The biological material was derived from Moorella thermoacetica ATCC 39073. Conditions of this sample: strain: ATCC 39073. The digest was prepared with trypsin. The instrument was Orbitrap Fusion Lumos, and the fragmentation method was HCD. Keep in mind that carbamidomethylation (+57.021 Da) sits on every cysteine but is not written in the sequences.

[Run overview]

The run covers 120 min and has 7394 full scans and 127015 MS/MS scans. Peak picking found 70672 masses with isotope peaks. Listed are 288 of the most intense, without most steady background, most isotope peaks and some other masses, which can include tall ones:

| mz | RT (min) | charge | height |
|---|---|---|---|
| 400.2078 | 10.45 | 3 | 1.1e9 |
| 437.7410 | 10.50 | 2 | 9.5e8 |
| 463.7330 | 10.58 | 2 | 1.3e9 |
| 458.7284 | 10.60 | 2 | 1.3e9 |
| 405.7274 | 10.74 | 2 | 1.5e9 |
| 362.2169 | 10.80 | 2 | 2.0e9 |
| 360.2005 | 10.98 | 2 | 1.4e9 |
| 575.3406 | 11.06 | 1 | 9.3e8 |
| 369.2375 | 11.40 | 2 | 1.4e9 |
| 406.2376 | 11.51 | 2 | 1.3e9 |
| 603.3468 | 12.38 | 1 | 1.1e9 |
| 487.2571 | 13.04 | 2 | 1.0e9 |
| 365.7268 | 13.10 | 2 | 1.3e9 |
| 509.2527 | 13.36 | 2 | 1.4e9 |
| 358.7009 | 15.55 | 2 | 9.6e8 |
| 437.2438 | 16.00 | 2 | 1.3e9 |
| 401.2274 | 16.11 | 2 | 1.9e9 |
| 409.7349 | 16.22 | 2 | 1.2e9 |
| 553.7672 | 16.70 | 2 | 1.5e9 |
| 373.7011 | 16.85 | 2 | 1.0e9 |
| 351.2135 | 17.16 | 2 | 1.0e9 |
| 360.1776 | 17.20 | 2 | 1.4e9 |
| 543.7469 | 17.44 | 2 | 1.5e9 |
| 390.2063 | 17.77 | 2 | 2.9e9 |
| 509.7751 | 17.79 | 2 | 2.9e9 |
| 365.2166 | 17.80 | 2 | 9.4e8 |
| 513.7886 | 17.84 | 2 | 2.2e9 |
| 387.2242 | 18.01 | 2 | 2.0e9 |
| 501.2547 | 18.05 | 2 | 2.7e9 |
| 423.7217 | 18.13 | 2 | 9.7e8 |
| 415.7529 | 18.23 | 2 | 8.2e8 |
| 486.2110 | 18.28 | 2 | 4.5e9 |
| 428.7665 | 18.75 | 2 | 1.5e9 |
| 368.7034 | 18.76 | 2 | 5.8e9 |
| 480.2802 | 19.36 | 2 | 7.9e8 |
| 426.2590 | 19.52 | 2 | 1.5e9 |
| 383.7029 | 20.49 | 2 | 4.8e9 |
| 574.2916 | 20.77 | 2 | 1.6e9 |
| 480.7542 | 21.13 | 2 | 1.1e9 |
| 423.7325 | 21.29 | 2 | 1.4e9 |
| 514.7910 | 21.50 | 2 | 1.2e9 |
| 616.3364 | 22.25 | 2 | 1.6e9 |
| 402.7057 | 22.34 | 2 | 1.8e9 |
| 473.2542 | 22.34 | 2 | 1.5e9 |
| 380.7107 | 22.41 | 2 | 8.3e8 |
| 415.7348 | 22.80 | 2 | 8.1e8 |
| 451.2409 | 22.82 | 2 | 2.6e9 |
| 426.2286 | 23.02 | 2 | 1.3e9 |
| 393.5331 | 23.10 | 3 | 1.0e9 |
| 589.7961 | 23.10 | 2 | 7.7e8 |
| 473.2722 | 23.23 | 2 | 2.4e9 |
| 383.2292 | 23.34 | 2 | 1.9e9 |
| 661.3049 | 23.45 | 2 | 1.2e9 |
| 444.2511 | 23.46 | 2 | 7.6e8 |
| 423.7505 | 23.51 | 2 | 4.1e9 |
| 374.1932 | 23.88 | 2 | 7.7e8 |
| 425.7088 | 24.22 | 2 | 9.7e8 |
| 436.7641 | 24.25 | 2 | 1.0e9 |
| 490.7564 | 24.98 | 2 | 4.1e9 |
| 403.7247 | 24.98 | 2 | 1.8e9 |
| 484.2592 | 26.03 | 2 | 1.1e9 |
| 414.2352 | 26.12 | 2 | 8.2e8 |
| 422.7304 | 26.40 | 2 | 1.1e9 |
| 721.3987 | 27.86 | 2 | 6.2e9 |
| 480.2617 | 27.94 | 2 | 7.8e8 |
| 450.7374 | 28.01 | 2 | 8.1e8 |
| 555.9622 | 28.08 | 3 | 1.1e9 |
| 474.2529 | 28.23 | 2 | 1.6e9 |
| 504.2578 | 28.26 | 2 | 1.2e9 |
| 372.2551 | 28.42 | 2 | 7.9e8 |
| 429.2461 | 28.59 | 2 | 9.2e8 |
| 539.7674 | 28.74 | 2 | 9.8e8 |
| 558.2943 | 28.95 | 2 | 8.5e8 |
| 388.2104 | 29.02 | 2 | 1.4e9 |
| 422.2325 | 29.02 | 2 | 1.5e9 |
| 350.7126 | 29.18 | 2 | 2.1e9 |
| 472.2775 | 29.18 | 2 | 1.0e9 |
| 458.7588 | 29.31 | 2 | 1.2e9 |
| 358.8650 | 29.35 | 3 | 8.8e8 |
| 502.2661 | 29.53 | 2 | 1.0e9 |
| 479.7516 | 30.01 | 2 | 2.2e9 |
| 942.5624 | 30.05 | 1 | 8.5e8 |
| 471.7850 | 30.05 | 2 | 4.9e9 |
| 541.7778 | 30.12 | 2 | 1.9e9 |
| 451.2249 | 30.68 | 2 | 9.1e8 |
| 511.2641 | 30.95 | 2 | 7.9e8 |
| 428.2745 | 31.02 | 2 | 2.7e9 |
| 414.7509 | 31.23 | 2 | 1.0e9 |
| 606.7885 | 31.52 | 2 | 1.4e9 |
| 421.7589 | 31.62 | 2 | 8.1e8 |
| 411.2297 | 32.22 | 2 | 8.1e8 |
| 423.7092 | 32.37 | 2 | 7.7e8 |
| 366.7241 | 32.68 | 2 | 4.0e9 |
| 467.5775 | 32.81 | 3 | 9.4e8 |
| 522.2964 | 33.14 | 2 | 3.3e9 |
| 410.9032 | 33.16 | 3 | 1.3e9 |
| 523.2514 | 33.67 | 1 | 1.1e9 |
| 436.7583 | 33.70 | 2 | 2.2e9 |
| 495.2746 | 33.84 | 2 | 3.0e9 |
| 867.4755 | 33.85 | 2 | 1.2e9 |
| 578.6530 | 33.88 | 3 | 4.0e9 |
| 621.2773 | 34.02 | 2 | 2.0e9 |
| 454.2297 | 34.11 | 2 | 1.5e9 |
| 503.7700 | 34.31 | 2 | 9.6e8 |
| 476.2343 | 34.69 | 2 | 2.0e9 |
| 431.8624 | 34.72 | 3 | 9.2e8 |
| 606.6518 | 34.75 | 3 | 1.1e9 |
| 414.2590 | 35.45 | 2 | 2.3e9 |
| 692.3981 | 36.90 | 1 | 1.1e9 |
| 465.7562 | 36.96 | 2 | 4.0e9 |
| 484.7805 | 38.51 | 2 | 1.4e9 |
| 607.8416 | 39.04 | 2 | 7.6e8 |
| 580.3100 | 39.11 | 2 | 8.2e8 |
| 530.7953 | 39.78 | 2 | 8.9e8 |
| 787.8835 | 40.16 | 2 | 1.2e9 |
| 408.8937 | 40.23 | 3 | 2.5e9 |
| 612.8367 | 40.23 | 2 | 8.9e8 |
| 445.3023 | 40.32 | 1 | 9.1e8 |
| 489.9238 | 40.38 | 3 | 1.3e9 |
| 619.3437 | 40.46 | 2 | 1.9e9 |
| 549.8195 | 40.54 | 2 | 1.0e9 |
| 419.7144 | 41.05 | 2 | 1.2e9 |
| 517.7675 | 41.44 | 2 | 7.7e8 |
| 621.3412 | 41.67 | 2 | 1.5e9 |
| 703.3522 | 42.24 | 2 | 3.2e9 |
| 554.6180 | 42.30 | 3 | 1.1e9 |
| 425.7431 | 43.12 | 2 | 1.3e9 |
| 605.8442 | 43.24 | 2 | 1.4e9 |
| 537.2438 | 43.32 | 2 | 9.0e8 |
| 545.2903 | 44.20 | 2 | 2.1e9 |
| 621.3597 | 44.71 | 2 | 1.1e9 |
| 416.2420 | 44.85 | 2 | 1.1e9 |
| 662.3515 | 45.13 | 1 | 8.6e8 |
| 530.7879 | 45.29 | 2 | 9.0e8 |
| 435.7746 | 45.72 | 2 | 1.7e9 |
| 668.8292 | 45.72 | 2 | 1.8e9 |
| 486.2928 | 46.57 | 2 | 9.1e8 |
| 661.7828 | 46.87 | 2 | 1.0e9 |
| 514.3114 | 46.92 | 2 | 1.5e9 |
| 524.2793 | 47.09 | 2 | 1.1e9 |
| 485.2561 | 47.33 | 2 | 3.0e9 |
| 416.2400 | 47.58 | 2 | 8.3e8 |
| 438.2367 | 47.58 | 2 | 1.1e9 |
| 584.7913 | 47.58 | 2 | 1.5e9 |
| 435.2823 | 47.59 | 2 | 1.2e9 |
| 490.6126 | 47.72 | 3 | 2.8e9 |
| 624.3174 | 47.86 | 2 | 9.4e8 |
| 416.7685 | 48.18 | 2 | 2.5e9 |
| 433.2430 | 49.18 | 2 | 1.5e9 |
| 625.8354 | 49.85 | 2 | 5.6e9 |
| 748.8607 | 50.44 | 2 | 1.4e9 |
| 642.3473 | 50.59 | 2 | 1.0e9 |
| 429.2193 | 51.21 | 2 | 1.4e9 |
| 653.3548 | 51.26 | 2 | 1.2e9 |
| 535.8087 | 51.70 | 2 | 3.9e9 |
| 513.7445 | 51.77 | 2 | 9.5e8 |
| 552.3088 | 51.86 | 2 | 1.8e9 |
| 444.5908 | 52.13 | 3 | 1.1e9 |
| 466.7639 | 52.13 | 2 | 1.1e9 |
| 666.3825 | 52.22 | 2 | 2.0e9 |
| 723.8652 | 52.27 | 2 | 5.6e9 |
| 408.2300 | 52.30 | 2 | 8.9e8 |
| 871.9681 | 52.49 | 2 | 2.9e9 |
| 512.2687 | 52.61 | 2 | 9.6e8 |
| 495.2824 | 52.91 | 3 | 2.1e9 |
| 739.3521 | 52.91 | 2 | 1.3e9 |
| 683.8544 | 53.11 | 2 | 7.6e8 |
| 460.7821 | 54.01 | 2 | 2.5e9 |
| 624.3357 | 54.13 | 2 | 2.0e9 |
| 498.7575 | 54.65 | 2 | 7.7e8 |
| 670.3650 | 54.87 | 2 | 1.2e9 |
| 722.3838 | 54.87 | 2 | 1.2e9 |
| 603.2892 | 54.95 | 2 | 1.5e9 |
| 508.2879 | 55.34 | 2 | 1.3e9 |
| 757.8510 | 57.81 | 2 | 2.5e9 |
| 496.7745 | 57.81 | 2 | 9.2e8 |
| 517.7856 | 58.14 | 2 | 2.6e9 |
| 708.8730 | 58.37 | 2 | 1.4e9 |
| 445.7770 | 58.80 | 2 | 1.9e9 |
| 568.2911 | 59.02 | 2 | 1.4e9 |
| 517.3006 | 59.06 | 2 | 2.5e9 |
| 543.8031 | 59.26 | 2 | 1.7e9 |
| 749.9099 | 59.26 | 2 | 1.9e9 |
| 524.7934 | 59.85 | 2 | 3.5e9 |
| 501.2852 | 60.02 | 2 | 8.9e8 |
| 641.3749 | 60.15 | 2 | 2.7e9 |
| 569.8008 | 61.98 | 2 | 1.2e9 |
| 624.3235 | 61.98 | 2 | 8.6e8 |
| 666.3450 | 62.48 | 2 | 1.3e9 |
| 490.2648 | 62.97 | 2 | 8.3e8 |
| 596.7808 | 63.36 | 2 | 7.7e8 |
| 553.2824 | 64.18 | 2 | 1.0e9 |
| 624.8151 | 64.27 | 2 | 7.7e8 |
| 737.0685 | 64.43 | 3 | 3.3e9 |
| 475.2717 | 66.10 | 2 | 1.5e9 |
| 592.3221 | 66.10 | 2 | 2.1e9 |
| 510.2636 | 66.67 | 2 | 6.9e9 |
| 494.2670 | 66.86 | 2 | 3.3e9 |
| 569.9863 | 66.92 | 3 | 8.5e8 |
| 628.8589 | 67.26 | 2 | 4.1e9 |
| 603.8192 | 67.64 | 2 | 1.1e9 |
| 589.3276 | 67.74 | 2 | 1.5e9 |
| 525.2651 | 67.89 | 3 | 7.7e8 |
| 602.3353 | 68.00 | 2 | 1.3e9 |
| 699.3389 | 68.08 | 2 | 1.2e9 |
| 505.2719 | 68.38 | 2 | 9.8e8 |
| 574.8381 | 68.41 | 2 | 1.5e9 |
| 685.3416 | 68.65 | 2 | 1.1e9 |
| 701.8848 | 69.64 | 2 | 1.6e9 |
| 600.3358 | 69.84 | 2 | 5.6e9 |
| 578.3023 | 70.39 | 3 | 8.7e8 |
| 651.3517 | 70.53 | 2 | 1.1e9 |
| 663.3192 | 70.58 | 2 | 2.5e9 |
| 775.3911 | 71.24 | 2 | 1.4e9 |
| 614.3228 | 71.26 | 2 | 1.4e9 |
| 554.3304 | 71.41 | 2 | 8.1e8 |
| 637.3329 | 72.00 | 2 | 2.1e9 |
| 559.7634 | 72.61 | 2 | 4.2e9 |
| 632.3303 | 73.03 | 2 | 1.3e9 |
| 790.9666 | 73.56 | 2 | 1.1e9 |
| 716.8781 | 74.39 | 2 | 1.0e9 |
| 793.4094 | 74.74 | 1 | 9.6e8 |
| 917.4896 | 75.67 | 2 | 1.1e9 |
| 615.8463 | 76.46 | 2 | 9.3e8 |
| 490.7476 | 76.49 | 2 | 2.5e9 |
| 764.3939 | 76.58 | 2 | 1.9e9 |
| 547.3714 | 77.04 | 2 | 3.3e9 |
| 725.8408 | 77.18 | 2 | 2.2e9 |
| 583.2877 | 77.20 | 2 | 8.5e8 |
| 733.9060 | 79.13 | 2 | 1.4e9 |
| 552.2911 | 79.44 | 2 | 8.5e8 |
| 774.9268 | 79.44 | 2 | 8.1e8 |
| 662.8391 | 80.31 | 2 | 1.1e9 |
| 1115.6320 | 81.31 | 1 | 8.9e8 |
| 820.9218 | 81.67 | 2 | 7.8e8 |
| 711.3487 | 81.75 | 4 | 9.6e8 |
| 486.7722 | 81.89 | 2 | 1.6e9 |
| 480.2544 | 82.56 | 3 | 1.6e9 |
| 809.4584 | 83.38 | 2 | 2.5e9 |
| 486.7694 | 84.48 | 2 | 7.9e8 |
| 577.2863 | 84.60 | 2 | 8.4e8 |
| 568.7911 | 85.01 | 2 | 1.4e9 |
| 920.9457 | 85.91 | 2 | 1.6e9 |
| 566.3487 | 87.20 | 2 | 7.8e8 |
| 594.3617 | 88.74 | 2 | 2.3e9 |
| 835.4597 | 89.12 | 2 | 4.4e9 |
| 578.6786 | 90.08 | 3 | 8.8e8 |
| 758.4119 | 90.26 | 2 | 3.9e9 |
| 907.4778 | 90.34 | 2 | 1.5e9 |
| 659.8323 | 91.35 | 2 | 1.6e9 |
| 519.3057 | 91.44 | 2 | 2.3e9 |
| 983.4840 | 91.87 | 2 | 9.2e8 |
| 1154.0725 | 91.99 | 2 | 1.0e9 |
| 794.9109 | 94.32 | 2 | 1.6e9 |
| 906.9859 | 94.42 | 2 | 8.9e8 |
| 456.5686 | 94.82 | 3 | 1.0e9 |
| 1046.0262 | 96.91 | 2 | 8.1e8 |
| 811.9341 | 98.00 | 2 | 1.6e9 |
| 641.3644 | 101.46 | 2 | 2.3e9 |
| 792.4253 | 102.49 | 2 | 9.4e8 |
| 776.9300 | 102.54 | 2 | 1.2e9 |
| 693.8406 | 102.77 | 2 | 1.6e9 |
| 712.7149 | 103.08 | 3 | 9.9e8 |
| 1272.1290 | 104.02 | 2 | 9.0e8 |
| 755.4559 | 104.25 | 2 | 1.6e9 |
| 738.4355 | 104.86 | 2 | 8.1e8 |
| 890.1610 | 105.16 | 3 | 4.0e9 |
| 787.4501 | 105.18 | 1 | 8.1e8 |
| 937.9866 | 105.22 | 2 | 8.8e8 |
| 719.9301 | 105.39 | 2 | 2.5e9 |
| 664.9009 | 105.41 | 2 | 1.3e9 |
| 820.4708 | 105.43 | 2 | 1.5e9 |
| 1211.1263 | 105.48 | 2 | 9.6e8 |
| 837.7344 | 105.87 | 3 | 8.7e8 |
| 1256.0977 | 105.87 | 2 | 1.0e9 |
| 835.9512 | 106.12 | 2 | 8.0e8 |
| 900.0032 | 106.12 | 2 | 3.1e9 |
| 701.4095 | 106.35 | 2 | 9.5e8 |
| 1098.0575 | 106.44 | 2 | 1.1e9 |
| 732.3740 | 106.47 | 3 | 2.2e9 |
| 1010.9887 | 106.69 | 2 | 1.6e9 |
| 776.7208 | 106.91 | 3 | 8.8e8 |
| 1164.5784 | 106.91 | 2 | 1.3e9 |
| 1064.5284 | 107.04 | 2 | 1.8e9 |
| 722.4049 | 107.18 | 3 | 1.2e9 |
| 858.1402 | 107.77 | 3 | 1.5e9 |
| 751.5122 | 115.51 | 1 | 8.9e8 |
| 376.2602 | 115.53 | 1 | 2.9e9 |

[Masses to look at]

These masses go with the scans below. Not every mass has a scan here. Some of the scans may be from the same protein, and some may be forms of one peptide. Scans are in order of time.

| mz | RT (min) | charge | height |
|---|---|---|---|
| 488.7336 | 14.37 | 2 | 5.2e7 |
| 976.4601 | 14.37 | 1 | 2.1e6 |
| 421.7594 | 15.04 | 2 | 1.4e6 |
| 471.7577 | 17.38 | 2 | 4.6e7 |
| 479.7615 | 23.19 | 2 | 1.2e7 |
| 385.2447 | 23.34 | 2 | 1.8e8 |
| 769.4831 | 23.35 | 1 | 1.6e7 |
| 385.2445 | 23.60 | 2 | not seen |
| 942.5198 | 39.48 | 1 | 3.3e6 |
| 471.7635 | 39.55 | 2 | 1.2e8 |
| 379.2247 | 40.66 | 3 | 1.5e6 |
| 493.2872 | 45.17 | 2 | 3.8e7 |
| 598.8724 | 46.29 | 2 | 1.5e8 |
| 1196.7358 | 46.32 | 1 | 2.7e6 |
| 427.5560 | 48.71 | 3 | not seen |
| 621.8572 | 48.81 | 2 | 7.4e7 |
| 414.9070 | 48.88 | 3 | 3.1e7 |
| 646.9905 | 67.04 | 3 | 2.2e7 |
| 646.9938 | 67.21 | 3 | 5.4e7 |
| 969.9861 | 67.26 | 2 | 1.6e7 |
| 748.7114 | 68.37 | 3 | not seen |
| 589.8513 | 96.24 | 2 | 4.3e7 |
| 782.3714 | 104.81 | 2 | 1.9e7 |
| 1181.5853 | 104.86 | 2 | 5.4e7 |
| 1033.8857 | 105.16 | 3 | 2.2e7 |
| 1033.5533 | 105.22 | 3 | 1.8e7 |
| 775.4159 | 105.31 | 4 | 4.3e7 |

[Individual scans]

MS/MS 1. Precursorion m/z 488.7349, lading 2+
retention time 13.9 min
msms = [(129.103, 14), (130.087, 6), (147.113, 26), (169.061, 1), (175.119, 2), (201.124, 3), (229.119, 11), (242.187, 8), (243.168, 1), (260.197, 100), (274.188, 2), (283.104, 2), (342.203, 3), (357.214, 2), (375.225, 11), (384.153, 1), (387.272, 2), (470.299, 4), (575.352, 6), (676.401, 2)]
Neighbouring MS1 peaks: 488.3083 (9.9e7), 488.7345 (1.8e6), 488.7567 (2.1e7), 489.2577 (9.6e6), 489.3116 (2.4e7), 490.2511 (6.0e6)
Matched peaks: 175.119 [y1 +R]; 201.124 [b2 +VT]
Proposed sequence: VTEDVEER
Certainty: 90%
Source protein: Leucine--tRNA ligase (leuS, Q2RKZ1)

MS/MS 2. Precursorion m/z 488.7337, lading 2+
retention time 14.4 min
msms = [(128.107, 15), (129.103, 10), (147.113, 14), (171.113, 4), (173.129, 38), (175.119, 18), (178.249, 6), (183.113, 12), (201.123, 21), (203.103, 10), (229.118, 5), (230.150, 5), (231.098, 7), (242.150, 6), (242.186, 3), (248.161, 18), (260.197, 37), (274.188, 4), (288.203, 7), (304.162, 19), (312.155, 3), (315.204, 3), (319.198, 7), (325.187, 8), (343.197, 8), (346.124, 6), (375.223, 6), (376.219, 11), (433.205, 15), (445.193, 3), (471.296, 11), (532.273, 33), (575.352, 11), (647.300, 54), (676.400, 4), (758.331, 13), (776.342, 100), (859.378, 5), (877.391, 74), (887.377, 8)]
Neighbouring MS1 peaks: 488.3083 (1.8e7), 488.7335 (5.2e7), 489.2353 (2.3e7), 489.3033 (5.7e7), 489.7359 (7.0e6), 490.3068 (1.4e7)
Matched peaks: 175.119 [y1 +R]; 304.162 [y2 +E]; 433.205 [y3 +E]; 532.273 [y4 +V]; 647.300 [y5 +D]; 776.342 [y6 +E]; 877.391 [y7 +T]; 201.123 [b2 +VT]; 445.193 [b4 +ED]; 758.331 [y6-H2O]; 859.378 [y7-H2O]; 183.113 [b2-H2O]; 312.155 [b3-H2O]; 173.129 [a2]; 203.103 [int(TE-CO)]; 229.118 [int(VE)]; 231.098 [int(TE)]; 346.124 [int(TED)]
Proposed sequence: VTEDVEER
Certainty: 99%
Source protein: Leucine--tRNA ligase (leuS, Q2RKZ1)

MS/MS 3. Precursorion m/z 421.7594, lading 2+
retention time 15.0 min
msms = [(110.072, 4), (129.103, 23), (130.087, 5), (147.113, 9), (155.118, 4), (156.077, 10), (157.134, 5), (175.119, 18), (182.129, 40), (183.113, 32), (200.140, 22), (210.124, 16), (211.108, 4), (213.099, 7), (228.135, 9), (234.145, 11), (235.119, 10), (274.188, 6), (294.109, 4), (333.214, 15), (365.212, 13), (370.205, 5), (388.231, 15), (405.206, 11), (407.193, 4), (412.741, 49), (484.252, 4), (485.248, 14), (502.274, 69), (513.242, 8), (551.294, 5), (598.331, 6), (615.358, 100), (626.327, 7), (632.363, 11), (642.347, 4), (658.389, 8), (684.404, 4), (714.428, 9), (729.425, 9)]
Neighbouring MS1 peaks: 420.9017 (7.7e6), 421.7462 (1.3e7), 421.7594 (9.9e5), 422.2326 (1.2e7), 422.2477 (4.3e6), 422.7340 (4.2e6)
Matched peaks: 147.113 [y1 +K]; 658.389 [y6]; 729.425 [y7 +A]; 365.212 [y7^2+]; 370.205 [b4]; 129.103 [y1-H2O]; 130.087 [y1-NH3]; 157.134 [a2]
Proposed sequence: LAGQQVVK
Certainty: 70%
Source protein: Leucine--tRNA ligase (leuS, Q2RKZ1), if the peptide is right

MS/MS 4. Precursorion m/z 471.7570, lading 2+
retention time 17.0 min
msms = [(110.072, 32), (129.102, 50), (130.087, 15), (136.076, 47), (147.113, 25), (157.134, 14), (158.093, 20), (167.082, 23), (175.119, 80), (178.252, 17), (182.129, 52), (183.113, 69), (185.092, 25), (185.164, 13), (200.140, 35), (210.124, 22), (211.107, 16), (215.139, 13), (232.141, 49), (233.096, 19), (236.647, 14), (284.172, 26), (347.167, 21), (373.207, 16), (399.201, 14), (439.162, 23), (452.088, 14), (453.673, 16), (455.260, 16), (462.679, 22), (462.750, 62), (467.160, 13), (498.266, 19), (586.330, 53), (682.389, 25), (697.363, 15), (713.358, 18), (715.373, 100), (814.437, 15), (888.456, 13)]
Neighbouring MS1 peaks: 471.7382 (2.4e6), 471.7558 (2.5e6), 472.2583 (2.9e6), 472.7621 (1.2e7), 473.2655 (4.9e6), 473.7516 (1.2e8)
Matched peaks: 175.119 [y1 +R]; 236.647 [y4^2+ +PSL]; 586.330 [y5 +N]; 715.373 [y6 +E]; 814.437 [y7 +V]; 158.093 [y1-NH3]; 455.260 [y4-NH3]; 697.363 [y6-H2O]; 210.124 [b2-H2O]; 211.107 [b2-NH3]; 200.140 [a2]; 462.750 [precursor-H2O^2+]
Proposed sequence: QVENPSLR
Certainty: 90%
Source protein: Type II secretion system protein (Moth_1552, Q2RI78)

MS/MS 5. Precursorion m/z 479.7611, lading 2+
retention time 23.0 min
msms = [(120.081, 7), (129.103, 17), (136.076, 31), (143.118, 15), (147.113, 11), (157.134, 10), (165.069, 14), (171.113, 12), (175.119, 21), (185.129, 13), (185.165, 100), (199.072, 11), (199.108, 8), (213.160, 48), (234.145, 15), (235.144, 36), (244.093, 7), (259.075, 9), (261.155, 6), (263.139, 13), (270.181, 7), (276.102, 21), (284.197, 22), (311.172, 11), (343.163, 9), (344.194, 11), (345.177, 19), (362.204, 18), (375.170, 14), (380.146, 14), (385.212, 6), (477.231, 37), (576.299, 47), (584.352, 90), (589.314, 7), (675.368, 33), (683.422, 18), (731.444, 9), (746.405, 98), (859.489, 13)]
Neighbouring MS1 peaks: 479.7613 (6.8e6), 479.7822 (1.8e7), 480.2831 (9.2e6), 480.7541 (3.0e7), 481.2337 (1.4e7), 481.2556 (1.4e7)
Matched peaks: 175.119 [y1 +R]; 584.352 [y6]; 683.422 [y7 +V]; 276.102 [b2 +M[Oxidation]Q]; 375.170 [b3 +V]; 259.075 [b2-NH3]; 311.172 [b3-CH4SO]
Proposed sequence: M[Oxidation]QVPAGLAR
Certainty: 90%
Source protein: Leucine--tRNA ligase (leuS, Q2RKZ1)
Apparently also in the isolation window: VLAVVDQSK, charge 2, m/z 479.78; its peaks: 147.113 [y1]; 213.160 [b2]; 234.145 [y2]; 284.197 [b3]; 362.204 [y3]; 477.231 [y4]; 576.299 [y5]; 675.368 [y6]; 746.405 [y7]; 859.489 [y8]

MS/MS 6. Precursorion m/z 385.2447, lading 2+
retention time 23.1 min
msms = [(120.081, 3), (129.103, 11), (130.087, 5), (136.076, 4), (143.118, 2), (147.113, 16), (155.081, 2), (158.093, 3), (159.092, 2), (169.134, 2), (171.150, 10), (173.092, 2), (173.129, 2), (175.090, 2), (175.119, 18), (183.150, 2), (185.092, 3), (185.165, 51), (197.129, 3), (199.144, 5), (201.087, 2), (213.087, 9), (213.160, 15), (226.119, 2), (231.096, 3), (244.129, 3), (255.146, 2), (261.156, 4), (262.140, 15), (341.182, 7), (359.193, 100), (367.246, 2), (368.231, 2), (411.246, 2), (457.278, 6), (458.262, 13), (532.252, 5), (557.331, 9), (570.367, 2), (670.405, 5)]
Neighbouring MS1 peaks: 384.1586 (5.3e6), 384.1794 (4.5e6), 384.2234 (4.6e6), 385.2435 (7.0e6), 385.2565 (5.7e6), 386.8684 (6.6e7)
Matched peaks: 147.113 [y1 +K]; 262.140 [y2 +D]; 359.193 [y3 +P]; 458.262 [y4 +V]; 557.331 [y5 +V]; 213.160 [b2 +VI]; 129.103 [y1-H2O]; 130.087 [y1-NH3]; 244.129 [y2-H2O]; 341.182 [y3-H2O]; 185.165 [a2]; 169.134 [int(VP-CO)]; 171.150 [int(VV-CO)]; 185.092 [int(PD-CO)]; 197.129 [int(VP)]; 199.144 [int(VV)]; 213.087 [int(PD)]
Proposed sequence: VIVVPDK
Certainty: 99%
Source protein: Leucine--tRNA ligase (leuS, Q2RKZ1)

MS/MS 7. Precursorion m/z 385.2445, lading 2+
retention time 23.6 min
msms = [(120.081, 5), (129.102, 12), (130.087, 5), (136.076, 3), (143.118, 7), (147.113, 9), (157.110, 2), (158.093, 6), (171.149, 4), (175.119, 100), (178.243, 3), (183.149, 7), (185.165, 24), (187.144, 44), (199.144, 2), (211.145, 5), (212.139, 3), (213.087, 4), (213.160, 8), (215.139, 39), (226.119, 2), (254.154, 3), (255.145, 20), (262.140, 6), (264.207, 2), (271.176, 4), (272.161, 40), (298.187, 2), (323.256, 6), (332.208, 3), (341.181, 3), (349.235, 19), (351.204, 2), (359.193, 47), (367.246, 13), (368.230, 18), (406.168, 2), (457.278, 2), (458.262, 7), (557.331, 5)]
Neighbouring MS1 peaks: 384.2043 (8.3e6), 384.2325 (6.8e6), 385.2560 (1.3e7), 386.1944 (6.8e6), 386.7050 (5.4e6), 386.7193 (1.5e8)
Same precursor as scan 6 and at about the same time. Recurring here: scan 6's b2, y1, y2, y3, y4 and y5.
Matched peaks: 147.113 [y1 +K]; 262.140 [y2 +D]; 359.193 [y3 +P]; 458.262 [y4 +V]; 557.331 [y5 +V]; 213.160 [b2 +VI]; 129.102 [y1-H2O]; 130.087 [y1-NH3]; 341.181 [y3-H2O]; 185.165 [a2]
Proposed sequence: VIVVPDK
Certainty: 99%
Source protein: Leucine--tRNA ligase (leuS, Q2RKZ1)

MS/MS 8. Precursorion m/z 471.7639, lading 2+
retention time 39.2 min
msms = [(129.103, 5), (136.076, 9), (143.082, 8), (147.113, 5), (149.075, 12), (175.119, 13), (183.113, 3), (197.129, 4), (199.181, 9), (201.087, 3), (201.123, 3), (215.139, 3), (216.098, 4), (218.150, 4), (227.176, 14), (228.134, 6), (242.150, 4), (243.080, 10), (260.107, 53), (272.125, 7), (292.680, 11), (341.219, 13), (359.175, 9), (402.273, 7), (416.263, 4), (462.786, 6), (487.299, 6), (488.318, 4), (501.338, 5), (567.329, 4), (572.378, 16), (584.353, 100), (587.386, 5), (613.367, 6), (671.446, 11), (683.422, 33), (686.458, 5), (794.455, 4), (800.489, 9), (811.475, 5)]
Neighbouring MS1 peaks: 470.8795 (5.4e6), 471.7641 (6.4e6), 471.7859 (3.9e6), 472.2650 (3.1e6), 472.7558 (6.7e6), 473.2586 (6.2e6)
Relative to scan 5, this peptide measures about 15.99 Da lighter. Shared peaks include scan 5's y1, y6 and y7. Shifted by that mass: scan 5's b2 to 260.107, b3 to 359.175.
Matched peaks: 175.119 [y1 +R]; 416.263 [y4 +GLA]; 487.299 [y5 +A]; 584.353 [y6 +P]; 292.680 [y6^2+]; 683.422 [y7 +V]; 811.475 [y8 +Q]; 260.107 [b2 +MQ]; 359.175 [b3 +V]; 567.329 [y6-NH3]; 794.455 [y8-NH3]; 243.080 [b2-NH3]; 197.129 [int(VP)]; 228.134 [int(QV)]; 242.150 [int(AGL)]
Proposed sequence: MQVPAGLAR
Certainty: 99%
Source protein: Leucine--tRNA ligase (leuS, Q2RKZ1)
Apparently also in the isolation window: AAEVAVALAK, charge 2, m/z 471.79; its peaks: 143.082 [b2]; 147.113 [y1]; 218.150 [y2]; 272.125 [b3]; 402.273 [y4]; 501.338 [y5]; 572.378 [y6]; 671.446 [y7]; 800.489 [y8]

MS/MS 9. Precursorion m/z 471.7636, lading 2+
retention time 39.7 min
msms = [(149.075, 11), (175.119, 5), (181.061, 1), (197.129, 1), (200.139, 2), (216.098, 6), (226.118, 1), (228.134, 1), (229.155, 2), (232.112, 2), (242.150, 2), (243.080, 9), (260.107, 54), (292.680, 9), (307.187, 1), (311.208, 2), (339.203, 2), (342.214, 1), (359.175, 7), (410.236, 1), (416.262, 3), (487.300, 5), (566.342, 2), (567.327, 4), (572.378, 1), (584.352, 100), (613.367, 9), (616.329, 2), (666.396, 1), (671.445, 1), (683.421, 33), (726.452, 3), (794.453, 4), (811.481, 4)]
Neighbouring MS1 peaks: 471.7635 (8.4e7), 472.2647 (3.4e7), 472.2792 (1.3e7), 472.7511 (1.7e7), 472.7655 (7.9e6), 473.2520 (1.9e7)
The same precursor as scan 8. The peaks in common include scan 8's b3, y1, y4, y5, y6, y6^2+, y7 and y8.
Matched peaks: 175.119 [y1 +R]; 416.262 [y4 +GLA]; 487.300 [y5 +A]; 584.352 [y6 +P]; 292.680 [y6^2+]; 683.421 [y7 +V]; 342.214 [y7^2+]; 811.481 [y8 +Q]; 260.107 [b2 +MQ]; 359.175 [b3 +V]; 567.327 [y6-NH3]; 666.396 [y7-NH3]; 794.453 [y8-NH3]; 243.080 [b2-NH3]; 232.112 [a2]; 197.129 [int(VP)]; 200.139 [int(QV-CO)]; 226.118 [int(PAG)]; 228.134 [int(QV)]; 242.150 [int(AGL)]; 339.203 [int(PAGL)]
Proposed sequence: MQVPAGLAR
Certainty: 99%
Source protein: Leucine--tRNA ligase (leuS, Q2RKZ1)

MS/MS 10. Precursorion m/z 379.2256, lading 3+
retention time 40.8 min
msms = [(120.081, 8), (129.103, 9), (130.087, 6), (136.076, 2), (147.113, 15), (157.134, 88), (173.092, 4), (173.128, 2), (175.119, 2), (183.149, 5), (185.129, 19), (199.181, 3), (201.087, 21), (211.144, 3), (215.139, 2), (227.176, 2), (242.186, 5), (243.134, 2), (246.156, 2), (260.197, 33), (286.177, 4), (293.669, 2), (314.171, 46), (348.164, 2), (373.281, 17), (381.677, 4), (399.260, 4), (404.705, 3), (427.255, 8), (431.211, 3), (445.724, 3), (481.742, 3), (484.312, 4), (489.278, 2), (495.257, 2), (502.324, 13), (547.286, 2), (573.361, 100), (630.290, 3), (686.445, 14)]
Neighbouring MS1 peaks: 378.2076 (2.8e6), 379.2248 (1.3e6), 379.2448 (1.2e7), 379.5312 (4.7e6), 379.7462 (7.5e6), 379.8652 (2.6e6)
Matched peaks: 147.113 [y1 +K]; 211.144 [b2 +LP]; 129.103 [y1-H2O]; 130.087 [y1-NH3]; 183.149 [a2]; 120.081 [imm. F]
Proposed sequence: LPIFGPVHQK
Certainty: 45%
Source protein: Type II secretion system protein (Moth_1552, Q2RI78), if the peptide is right
Apparently also in the isolation window: ALAEILK, charge 2, m/z 379.24; its peaks: 185.129 [b2]; 260.197 [y2]; 373.281 [y3]; 502.324 [y4]; 573.361 [y5]; 686.445 [y6]

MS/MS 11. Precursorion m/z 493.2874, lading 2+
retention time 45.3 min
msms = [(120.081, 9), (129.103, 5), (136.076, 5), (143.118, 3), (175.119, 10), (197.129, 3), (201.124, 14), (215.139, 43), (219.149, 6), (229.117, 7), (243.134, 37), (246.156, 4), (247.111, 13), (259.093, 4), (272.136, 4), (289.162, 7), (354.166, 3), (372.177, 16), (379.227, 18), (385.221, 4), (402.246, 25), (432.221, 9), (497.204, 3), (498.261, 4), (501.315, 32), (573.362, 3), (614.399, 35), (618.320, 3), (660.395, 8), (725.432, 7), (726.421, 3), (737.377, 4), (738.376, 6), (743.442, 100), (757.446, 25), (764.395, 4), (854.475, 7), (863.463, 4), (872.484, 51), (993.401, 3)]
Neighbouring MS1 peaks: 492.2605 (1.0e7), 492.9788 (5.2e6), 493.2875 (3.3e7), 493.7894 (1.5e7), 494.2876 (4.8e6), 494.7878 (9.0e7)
Matched peaks: 175.119 [y1 +R]; 289.162 [y2 +N]; 402.246 [y3 +L]; 501.315 [y4 +V]; 614.399 [y5 +L]; 743.442 [y6 +E]; 872.484 [y7 +E]; 243.134 [b2 +IE]; 372.177 [b3 +E]; 272.136 [y2-NH3]; 385.221 [y3-NH3]; 725.432 [y6-H2O]; 726.421 [y6-NH3]; 854.475 [y7-H2O]; 354.166 [b3-H2O]; 215.139 [a2]; 259.093 [int(EE)]
Proposed sequence: IEELVLNR
Certainty: 99%
Source protein: Leucine--tRNA ligase (leuS, Q2RKZ1)

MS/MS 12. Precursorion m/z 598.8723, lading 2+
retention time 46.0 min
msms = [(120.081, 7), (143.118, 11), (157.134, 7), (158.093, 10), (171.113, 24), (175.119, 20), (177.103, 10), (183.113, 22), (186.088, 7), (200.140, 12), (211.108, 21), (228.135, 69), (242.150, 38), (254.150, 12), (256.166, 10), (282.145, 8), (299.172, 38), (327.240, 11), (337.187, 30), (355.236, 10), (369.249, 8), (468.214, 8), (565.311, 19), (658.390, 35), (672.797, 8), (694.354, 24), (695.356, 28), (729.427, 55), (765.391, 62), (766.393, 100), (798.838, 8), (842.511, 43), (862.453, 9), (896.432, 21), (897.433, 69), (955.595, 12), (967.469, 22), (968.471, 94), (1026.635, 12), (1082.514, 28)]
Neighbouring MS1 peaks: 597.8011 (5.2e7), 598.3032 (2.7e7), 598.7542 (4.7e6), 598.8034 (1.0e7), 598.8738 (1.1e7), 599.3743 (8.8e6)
Matched peaks: 658.390 [y6]; 729.427 [y7 +A]; 842.511 [y8 +L]; 955.595 [y9 +L]; 1026.635 [y10 +A]; 171.113 [b2 +VA]; 242.150 [b3 +A]; 355.236 [b4 +L]; 327.240 [y3-H2O]; 143.118 [a2]; 256.166 [int(AAL)]; 369.249 [int(AALL)]
Proposed sequence: VAALLAGQQVVK
Certainty: 90%
Source protein: Leucine--tRNA ligase (leuS, Q2RKZ1)
Apparently also in the isolation window: LNAMAENIYR, charge 2, m/z 597.80; its peaks: 175.119 [y1]; 228.135 [b2]; 299.172 [b3]; 565.311 [y4]; 694.354 [y5]; 765.391 [y6]; 896.432 [y7]; 967.469 [y8]

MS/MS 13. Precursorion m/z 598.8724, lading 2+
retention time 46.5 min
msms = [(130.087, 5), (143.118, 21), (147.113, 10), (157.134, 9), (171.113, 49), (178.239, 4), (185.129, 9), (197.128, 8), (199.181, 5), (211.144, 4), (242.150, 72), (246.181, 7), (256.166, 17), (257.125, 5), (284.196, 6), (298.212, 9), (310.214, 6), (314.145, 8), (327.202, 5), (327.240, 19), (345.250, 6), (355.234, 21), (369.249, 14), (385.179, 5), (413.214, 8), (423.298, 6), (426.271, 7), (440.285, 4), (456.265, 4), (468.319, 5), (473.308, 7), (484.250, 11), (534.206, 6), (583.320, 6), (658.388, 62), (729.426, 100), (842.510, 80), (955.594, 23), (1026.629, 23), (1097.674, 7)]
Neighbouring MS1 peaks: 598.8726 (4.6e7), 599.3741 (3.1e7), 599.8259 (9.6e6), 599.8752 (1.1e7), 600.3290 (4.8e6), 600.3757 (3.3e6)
The same precursor as scan 12 and at about the same time. The peaks in common include that scan's b2, b3, b4, y6, y7, y8, y9 and y10.
Matched peaks: 147.113 [y1 +K]; 246.181 [y2 +V]; 345.250 [y3 +V]; 473.308 [y4 +Q]; 658.388 [y6 +GQ]; 729.426 [y7 +A]; 842.510 [y8 +L]; 955.594 [y9 +L]; 1026.629 [y10 +A]; 1097.674 [y11 +A]; 171.113 [b2 +VA]; 242.150 [b3 +A]; 355.234 [b4 +L]; 468.319 [b5 +L]; 130.087 [y1-NH3]; 327.240 [y3-H2O]; 143.118 [a2]; 157.134 [int(AL-CO)]; 185.129 [int(AL)]; 256.166 [int(AAL)]; 257.125 [int(QQ)]; 298.212 [int(ALL)]; 314.145 [int(GQQ)]; 327.202 [int(QVV)]; 369.249 [int(AALL)]; 413.214 [int(GQQV)]
Proposed sequence: VAALLAGQQVVK
Certainty: 99%
Source protein: Leucine--tRNA ligase (leuS, Q2RKZ1)

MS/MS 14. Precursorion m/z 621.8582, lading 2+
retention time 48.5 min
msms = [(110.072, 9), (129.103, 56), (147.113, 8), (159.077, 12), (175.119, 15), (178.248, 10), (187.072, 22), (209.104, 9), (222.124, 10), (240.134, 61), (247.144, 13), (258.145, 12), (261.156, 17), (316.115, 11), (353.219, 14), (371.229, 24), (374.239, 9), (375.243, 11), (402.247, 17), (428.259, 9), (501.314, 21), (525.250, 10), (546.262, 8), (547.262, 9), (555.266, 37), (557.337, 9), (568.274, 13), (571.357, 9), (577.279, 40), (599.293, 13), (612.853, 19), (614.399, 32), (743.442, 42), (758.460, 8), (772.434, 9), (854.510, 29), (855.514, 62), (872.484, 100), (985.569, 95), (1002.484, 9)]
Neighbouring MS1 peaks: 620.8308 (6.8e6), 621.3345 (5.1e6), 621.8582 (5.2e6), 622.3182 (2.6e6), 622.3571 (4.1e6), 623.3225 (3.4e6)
Compared with scan 11, the neutral mass is about 257.14 Da heavier. Shared peaks include that scan's y1, y3, y4, y5, y6 and y7.
Matched peaks: 175.119 [y1 +R]; 402.247 [y3 +LN]; 501.314 [y4 +V]; 614.399 [y5 +L]; 743.442 [y6 +E]; 872.484 [y7 +E]; 985.569 [y8 +I]; 557.337 [y9^2+ +K]; 258.145 [b2 +EK]; 371.229 [b3 +I]; 240.134 [b2-H2O]; 353.219 [b3-H2O]; 612.853 [precursor-H2O^2+]
Proposed sequence: EKIEELVLNR
Certainty: 99%
Source protein: Leucine--tRNA ligase (leuS, Q2RKZ1)

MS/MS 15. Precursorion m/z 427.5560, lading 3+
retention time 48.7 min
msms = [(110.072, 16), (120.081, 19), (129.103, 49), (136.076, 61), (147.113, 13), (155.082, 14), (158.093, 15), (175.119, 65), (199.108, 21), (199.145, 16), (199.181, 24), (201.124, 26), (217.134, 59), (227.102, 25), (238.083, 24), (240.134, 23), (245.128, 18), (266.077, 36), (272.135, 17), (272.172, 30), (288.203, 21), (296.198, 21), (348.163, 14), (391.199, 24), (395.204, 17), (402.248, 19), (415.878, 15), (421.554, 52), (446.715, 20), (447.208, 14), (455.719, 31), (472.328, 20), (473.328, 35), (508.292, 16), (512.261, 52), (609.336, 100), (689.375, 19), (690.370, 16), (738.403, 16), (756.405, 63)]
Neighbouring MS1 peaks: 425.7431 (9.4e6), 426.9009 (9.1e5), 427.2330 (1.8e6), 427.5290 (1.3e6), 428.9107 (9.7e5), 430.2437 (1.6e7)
Matched peaks: 175.119 [y1 +R]; 402.248 [y3 +LN]; 391.199 [y6^2+ +E[Cation:Ca]LV]; 455.719 [y7^2+ +E]; 512.261 [y8^2+ +I]; 158.093 [y1-NH3]; 272.135 [y2-NH3]; 446.715 [y7-H2O^2+]; 447.208 [y7-NH3^2+]; 240.134 [b2-H2O]; 421.554 [precursor-H2O^3+]
Proposed sequence: EKIEELVLNR with a calcium ion in place of two protons (+37.947 Da) (unlocalised)
Certainty: 90%
Source protein: Leucine--tRNA ligase (leuS, Q2RKZ1)

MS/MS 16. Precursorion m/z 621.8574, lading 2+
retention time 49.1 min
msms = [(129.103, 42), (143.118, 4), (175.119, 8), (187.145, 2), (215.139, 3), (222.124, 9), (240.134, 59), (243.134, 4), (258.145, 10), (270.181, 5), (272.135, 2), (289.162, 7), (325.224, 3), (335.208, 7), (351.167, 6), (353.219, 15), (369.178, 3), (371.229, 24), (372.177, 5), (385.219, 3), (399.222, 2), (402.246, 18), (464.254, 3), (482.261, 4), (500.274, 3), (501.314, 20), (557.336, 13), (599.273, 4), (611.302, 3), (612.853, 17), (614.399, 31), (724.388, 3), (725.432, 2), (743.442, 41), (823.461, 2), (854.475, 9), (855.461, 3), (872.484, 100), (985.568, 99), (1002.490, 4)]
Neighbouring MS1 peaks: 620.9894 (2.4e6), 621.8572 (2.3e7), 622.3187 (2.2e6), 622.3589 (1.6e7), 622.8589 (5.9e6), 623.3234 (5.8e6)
The same precursor as scan 14. Shared peaks include scan 14's y1, y3, y4, y5, y6, y7, y8 and y9^2+.
Matched peaks: 175.119 [y1 +R]; 289.162 [y2 +N]; 402.246 [y3 +L]; 501.314 [y4 +V]; 614.399 [y5 +L]; 743.442 [y6 +E]; 872.484 [y7 +E]; 985.568 [y8 +I]; 557.336 [y9^2+ +K]; 258.145 [b2 +EK]; 371.229 [b3 +I]; 500.274 [b4 +E]; 272.135 [y2-NH3]; 385.219 [y3-NH3]; 725.432 [y6-H2O]; 854.475 [y7-H2O]; 855.461 [y7-NH3]; 240.134 [b2-H2O]; 353.219 [b3-H2O]; 482.261 [b4-H2O]; 611.302 [b5-H2O]; 724.388 [b6-H2O]; 823.461 [b7-H2O]; 612.853 [precursor-H2O^2+]; 215.139 [int(IE-CO)]; 243.134 [int(IE)]; 372.177 [int(IEE)]
Proposed sequence: EKIEELVLNR
Certainty: 99%
Source protein: Leucine--tRNA ligase (leuS, Q2RKZ1)

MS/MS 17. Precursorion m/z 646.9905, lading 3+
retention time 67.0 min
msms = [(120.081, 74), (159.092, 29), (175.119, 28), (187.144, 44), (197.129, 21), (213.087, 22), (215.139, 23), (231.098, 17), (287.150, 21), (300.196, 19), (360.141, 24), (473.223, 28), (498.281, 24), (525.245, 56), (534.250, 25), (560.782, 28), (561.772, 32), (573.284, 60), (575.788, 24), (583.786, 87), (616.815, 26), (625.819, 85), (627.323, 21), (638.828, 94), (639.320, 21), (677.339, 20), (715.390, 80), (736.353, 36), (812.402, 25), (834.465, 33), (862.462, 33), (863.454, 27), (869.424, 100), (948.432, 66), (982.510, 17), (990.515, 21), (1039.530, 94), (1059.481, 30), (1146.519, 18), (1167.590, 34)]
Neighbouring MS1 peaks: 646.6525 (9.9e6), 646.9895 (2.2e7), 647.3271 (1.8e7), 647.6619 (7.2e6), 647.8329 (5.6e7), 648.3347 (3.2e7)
Matched peaks: 175.119 [y1 +R]; 498.281 [y4 +SVH]; 627.323 [y5 +E]; 812.402 [y7 +GQ]; 869.424 [y8 +G]; 982.510 [y9 +L]; 1039.530 [y10 +G]; 1167.590 [y11 +Q]; 677.339 [y12^2+ +W]; 215.139 [b2 +IT]; 473.223 [b4 +EE]; 575.788 [y11-NH3^2+]; 197.129 [b2-H2O]; 187.144 [a2]; 360.141 [int(TEE)]; 159.092 [imm. W]
Proposed sequence: ITEELWQGLGGQESVHR
Certainty: 90%
Source protein: Leucine--tRNA ligase (leuS, Q2RKZ1)

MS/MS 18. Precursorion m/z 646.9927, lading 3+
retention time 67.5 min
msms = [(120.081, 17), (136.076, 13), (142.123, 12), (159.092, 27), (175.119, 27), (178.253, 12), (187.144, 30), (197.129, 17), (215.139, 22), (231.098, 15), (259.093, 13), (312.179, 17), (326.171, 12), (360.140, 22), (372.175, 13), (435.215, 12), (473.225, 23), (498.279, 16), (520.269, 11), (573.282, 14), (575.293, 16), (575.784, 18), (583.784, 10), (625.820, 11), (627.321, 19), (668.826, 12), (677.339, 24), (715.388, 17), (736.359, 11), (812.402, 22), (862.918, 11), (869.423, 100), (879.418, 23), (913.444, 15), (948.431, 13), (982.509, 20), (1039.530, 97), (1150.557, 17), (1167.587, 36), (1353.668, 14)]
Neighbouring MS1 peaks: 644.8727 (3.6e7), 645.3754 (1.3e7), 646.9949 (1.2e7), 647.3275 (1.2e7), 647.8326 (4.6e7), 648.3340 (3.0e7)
Same precursor as scan 17 and at about the same time. Recurring here: that scan's y4, y5, y7, y8, y9, y10, y11 and y12^2+.
Matched peaks: 175.119 [y1 +R]; 312.179 [y2 +H]; 498.279 [y4 +SV]; 627.321 [y5 +E]; 812.402 [y7 +GQ]; 869.423 [y8 +G]; 435.215 [y8^2+]; 982.509 [y9 +L]; 1039.530 [y10 +G]; 520.269 [y10^2+]; 1167.587 [y11 +Q]; 1353.668 [y12 +W]; 677.339 [y12^2+]; 862.918 [y15^2+ +EEL]; 913.444 [y16^2+ +T]; 215.139 [b2 +IT]; 473.225 [b4 +EE]; 1150.557 [y11-NH3]; 575.293 [y11-H2O^2+]; 575.784 [y11-NH3^2+]; 668.826 [y12-NH3^2+]; 197.129 [b2-H2O]; 326.171 [b3-H2O]; 187.144 [a2]; 231.098 [int(TE)]; 259.093 [int(EE)]; 360.140 [int(TEE)]; 372.175 [int(EEL)]; 159.092 [imm. W]
Proposed sequence: ITEELWQGLGGQESVHR
Certainty: 99%
Source protein: Leucine--tRNA ligase (leuS, Q2RKZ1)

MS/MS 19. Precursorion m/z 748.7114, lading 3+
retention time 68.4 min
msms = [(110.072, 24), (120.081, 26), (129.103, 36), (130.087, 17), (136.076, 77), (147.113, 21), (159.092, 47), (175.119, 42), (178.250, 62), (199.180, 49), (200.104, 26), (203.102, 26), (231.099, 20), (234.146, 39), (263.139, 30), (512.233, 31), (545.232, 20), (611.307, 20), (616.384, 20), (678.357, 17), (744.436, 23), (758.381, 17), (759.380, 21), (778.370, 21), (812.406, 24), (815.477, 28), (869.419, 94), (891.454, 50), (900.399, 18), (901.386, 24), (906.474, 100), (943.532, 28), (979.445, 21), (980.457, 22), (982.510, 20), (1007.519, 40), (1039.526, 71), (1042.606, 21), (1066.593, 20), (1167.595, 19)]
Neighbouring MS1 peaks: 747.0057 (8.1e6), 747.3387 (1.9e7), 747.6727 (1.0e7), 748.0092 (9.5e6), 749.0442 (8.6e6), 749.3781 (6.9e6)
Compared with scan 18, the neutral mass is about 305.16 Da heavier. The peaks in common include scan 18's y1, y7, y8, y9, y10 and y11. Shifted by that mass: that scan's b4 to 778.370 (b7 here).
Matched peaks: 175.119 [y1 +R]; 812.406 [y7]; 869.419 [y8 +G]; 982.510 [y9 +L]; 1039.526 [y10 +G]; 1167.595 [y11 +Q]; 778.370 [b7]; 891.454 [b8 +L]; 110.072 [imm. H]; 159.092 [imm. W]
Proposed sequence: APHITEELWQGLGGQESVHR
Certainty: 90%
Source protein: Leucine--tRNA ligase (leuS, Q2RKZ1)

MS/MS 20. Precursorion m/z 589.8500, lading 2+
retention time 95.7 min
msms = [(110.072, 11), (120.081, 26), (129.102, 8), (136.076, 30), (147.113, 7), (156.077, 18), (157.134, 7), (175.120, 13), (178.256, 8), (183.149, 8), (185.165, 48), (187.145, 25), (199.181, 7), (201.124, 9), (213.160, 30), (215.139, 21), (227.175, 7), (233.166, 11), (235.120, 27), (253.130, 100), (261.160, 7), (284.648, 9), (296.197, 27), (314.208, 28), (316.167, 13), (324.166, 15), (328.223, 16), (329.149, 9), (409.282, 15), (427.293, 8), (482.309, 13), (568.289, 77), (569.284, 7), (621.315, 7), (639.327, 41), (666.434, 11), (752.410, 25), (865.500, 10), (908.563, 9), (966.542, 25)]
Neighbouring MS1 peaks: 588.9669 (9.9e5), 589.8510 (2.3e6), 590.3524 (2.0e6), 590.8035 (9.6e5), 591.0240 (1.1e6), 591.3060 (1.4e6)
Matched peaks: 156.077 [y1 +H]; 253.130 [y2 +P]; 324.166 [y3 +A]; 568.289 [y5 +PF]; 284.648 [y5^2+]; 639.327 [y6 +A]; 752.410 [y7 +L]; 865.500 [y8 +L]; 966.542 [y9 +T]; 213.160 [b2 +LV]; 314.208 [b3 +T]; 427.293 [b4 +L]; 235.120 [y2-H2O]; 296.197 [b3-H2O]; 409.282 [b4-H2O]; 908.563 [b9-H2O]; 185.165 [a2]; 187.145 [int(TL-CO)]; 199.181 [int(LL-CO)]; 201.124 [int(VT)]; 215.139 [int(TL)]; 227.175 [int(LL)]; 316.167 [int(APF)]; 328.223 [int(TLL)]; 110.072 [imm. H]; 120.081 [imm. F]
Proposed sequence: LVTLLAPFAPH
Certainty: 99%
Source protein: Leucine--tRNA ligase (leuS, Q2RKZ1)

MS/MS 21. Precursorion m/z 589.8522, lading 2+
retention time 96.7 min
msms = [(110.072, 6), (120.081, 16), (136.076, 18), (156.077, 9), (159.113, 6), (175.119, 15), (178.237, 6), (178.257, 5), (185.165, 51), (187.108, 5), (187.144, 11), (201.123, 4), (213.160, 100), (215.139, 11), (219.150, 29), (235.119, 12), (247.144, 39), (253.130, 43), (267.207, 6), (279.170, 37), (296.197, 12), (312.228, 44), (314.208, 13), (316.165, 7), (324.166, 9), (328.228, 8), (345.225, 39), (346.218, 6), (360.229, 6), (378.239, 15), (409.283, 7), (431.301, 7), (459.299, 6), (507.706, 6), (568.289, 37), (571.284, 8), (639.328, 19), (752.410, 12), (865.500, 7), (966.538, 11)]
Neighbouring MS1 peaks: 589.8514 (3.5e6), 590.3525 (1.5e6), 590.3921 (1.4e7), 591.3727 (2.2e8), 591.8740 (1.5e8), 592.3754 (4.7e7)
Same precursor as scan 20. Shared peaks include scan 20's y1, y2, y3, y5, y6, y7, y8 and y9.
Matched peaks: 156.077 [y1 +H]; 253.130 [y2 +P]; 324.166 [y3 +A]; 568.289 [y5 +PF]; 639.328 [y6 +A]; 752.410 [y7 +L]; 865.500 [y8 +L]; 966.538 [y9 +T]; 213.160 [b2 +LV]; 314.208 [b3 +T]; 235.119 [y2-H2O]; 296.197 [b3-H2O]; 409.283 [b4-H2O]; 185.165 [a2]; 187.144 [int(TL-CO)]; 201.123 [int(VT)]; 215.139 [int(TL)]; 316.165 [int(APF)]; 110.072 [imm. H]; 120.081 [imm. F]
Proposed sequence: LVTLLAPFAPH
Certainty: 99%
Source protein: Leucine--tRNA ligase (leuS, Q2RKZ1)

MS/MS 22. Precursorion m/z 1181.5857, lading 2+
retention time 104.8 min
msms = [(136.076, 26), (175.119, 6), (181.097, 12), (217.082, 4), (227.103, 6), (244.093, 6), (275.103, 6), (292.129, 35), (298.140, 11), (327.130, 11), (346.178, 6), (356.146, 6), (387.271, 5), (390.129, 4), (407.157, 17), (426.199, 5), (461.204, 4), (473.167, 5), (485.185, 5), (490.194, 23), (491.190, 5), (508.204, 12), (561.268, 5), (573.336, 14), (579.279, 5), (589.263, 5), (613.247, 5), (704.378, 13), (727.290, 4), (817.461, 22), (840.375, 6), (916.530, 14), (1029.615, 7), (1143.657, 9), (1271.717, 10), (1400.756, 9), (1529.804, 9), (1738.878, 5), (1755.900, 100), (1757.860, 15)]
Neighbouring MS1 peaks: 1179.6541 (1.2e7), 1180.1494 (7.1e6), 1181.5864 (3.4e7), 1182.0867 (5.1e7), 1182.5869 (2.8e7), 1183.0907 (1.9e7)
Matched peaks: 175.119 [y1 +R]; 387.271 [y3 +VL]; 573.336 [y5 +GE]; 704.378 [y6 +M]; 817.461 [y7 +L]; 916.530 [y8 +V]; 1029.615 [y9 +L]; 1143.657 [y10 +N]; 1271.717 [y11 +Q]; 1400.756 [y12 +E]; 1529.804 [y13 +E]; 1755.900 [y15 +PE]; 292.129 [b2 +YQ]; 407.157 [b3 +D]; 508.204 [b4 +T]; 1738.878 [y15-NH3]; 275.103 [b2-NH3]; 390.129 [b3-NH3]; 490.194 [b4-H2O]; 589.263 [b5-H2O]; 217.082 [int(DT)]; 227.103 [int(PE)]; 244.093 [int(QD)]; 356.146 [int(PEE)]; 485.185 [int(PEEE)]; 613.247 [int(PEEEQ)]; 727.290 [int(PEEEQN)]; 136.076 [imm. Y]
Proposed sequence: YQDTVPEEEQNLVLMGEVLR
Certainty: 99%
Source protein: Leucine--tRNA ligase (leuS, Q2RKZ1)

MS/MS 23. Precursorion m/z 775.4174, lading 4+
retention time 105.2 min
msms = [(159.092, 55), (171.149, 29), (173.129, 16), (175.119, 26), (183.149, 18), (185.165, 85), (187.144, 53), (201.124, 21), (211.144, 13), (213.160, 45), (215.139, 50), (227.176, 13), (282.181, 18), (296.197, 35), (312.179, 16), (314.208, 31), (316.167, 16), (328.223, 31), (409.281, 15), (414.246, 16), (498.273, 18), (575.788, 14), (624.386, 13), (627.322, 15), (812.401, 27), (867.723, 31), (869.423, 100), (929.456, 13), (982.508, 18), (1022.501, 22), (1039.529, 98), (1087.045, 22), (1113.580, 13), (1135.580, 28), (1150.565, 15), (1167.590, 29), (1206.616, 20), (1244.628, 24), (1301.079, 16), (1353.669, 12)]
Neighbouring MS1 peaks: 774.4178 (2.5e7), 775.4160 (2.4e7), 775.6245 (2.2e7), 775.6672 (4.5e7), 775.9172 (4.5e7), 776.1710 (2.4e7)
Relative to scan 19, the neutral mass is about 854.53 Da heavier. The peaks in common include that scan's y1, y7, y8, y9, y10 and y11.
Matched peaks: 175.119 [y1 +R]; 312.179 [y2 +H]; 627.322 [y5 +ESV]; 812.401 [y7 +GQ]; 869.423 [y8 +G]; 982.508 [y9 +L]; 1039.529 [y10 +G]; 1167.590 [y11 +Q]; 1353.669 [y12 +W]; 1087.045 [y19^2+]; 1244.628 [y22^2+ +PFA]; 213.160 [b2 +LV]; 314.208 [b3 +T]; 1022.501 [y10-NH3]; 1150.565 [y11-NH3]; 575.788 [y11-NH3^2+]; 296.197 [b3-H2O]; 409.281 [b4-H2O]; 185.165 [a2]; 173.129 [int(VT-CO)]; 187.144 [int(TL-CO)]; 201.124 [int(VT)]; 215.139 [int(TL)]; 227.176 [int(LL)]; 282.181 [int(LAP)]; 316.167 [int(APF)]; 328.223 [int(TLL)]; 159.092 [imm. W]
Proposed sequence: LVTLLAPFAPHITEELWQGLGGQESVHR
Certainty: 99%
Source protein: Leucine--tRNA ligase (leuS, Q2RKZ1)

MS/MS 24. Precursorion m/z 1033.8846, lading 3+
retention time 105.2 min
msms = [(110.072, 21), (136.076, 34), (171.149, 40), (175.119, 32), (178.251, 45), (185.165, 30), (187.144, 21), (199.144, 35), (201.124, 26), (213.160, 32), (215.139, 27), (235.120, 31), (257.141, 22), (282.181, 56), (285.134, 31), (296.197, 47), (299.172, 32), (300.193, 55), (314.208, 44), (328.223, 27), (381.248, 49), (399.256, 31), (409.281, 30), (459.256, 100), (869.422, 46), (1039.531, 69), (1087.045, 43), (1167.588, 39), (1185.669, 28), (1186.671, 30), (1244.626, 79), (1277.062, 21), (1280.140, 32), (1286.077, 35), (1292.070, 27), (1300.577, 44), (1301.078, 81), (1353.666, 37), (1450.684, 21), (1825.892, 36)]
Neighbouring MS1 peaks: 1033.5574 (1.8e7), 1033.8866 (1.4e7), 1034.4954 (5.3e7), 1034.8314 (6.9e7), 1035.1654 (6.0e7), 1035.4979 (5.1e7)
Matched peaks: 175.119 [y1 +R]; 869.422 [y8]; 1039.531 [y10 +GL]; 1167.588 [y11 +Q]; 1353.666 [y12 +W]; 1825.892 [y16]; 1087.045 [y19^2+ +PHI]; 1244.626 [y22^2+ +PFA]; 1280.140 [y23^2+ +A]; 213.160 [b2 +LV]; 314.208 [b3 +T]; 296.197 [b3-H2O]; 409.281 [b4-H2O]; 185.165 [a2]; 282.181 [int(LAP)]; 299.172 [int(QGL)]; 328.223 [int(TLL)]; 110.072 [imm. H]
Proposed sequence: LVTLLAPFAPHITEELWQGLGGQESVHR with an M+1 precursor
Certainty: 90%
Source protein: Leucine--tRNA ligase (leuS, Q2RKZ1)

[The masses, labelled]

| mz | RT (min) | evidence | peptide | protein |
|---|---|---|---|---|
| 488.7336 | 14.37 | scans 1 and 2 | VTEDVEER | leuS |
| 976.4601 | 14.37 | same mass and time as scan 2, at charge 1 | VTEDVEER | leuS |
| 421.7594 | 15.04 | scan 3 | LAGQQVVK (uncertain) | leuS, if the peptide is right |
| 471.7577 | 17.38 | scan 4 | QVENPSLR | Type II secretion system protein (Q2RI78) |
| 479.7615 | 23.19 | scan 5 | M[Oxidation]QVPAGLAR | leuS |
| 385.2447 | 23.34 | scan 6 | VIVVPDK | leuS |
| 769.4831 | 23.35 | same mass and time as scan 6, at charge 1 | VIVVPDK | leuS |
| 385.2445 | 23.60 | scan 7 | VIVVPDK | leuS |
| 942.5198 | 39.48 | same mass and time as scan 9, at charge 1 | MQVPAGLAR | leuS |
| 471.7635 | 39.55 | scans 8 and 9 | MQVPAGLAR | leuS |
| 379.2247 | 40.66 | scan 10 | LPIFGPVHQK (only a guess) | Type II secretion system protein (Q2RI78), if the peptide is right |
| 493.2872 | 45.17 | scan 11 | IEELVLNR | leuS |
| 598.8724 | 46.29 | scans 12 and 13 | VAALLAGQQVVK | leuS |
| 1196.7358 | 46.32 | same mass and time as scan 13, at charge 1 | VAALLAGQQVVK | leuS |
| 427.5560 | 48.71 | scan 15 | EKIEELVLNR with a calcium ion in place of two protons (+37.947 Da); the site is not settled | leuS |
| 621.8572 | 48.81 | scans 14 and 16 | EKIEELVLNR | leuS |
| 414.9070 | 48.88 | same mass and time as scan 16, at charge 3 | EKIEELVLNR | leuS |
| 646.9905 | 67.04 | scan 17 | ITEELWQGLGGQESVHR | leuS |
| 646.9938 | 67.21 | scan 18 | ITEELWQGLGGQESVHR | leuS |
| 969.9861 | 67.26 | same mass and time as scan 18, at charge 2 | ITEELWQGLGGQESVHR | leuS |
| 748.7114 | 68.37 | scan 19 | APHITEELWQGLGGQESVHR | leuS |
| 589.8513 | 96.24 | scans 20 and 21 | LVTLLAPFAPH | leuS |
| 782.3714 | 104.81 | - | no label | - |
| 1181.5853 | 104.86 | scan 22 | YQDTVPEEEQNLVLMGEVLR | leuS |
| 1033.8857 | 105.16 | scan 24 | LVTLLAPFAPHITEELWQGLGGQESVHR with an M+1 precursor | leuS |
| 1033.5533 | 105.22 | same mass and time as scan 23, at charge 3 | LVTLLAPFAPHITEELWQGLGGQESVHR | leuS |
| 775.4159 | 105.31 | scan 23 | LVTLLAPFAPHITEELWQGLGGQESVHR | leuS |

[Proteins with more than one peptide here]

- Scans 1, 2, 5, 6, 7, 8, 9, 11, 12, 13, 14, 15, 16, 17, 18, 19, 20, 21, 22, 23 and 24: 11 peptides of Leucine--tRNA ligase (leuS, Q2RKZ1). These scans cover residues 675-682, 702-721, 723-750, 780-798 and 801-819 of its 829 residues. Scan 3 may belong here too.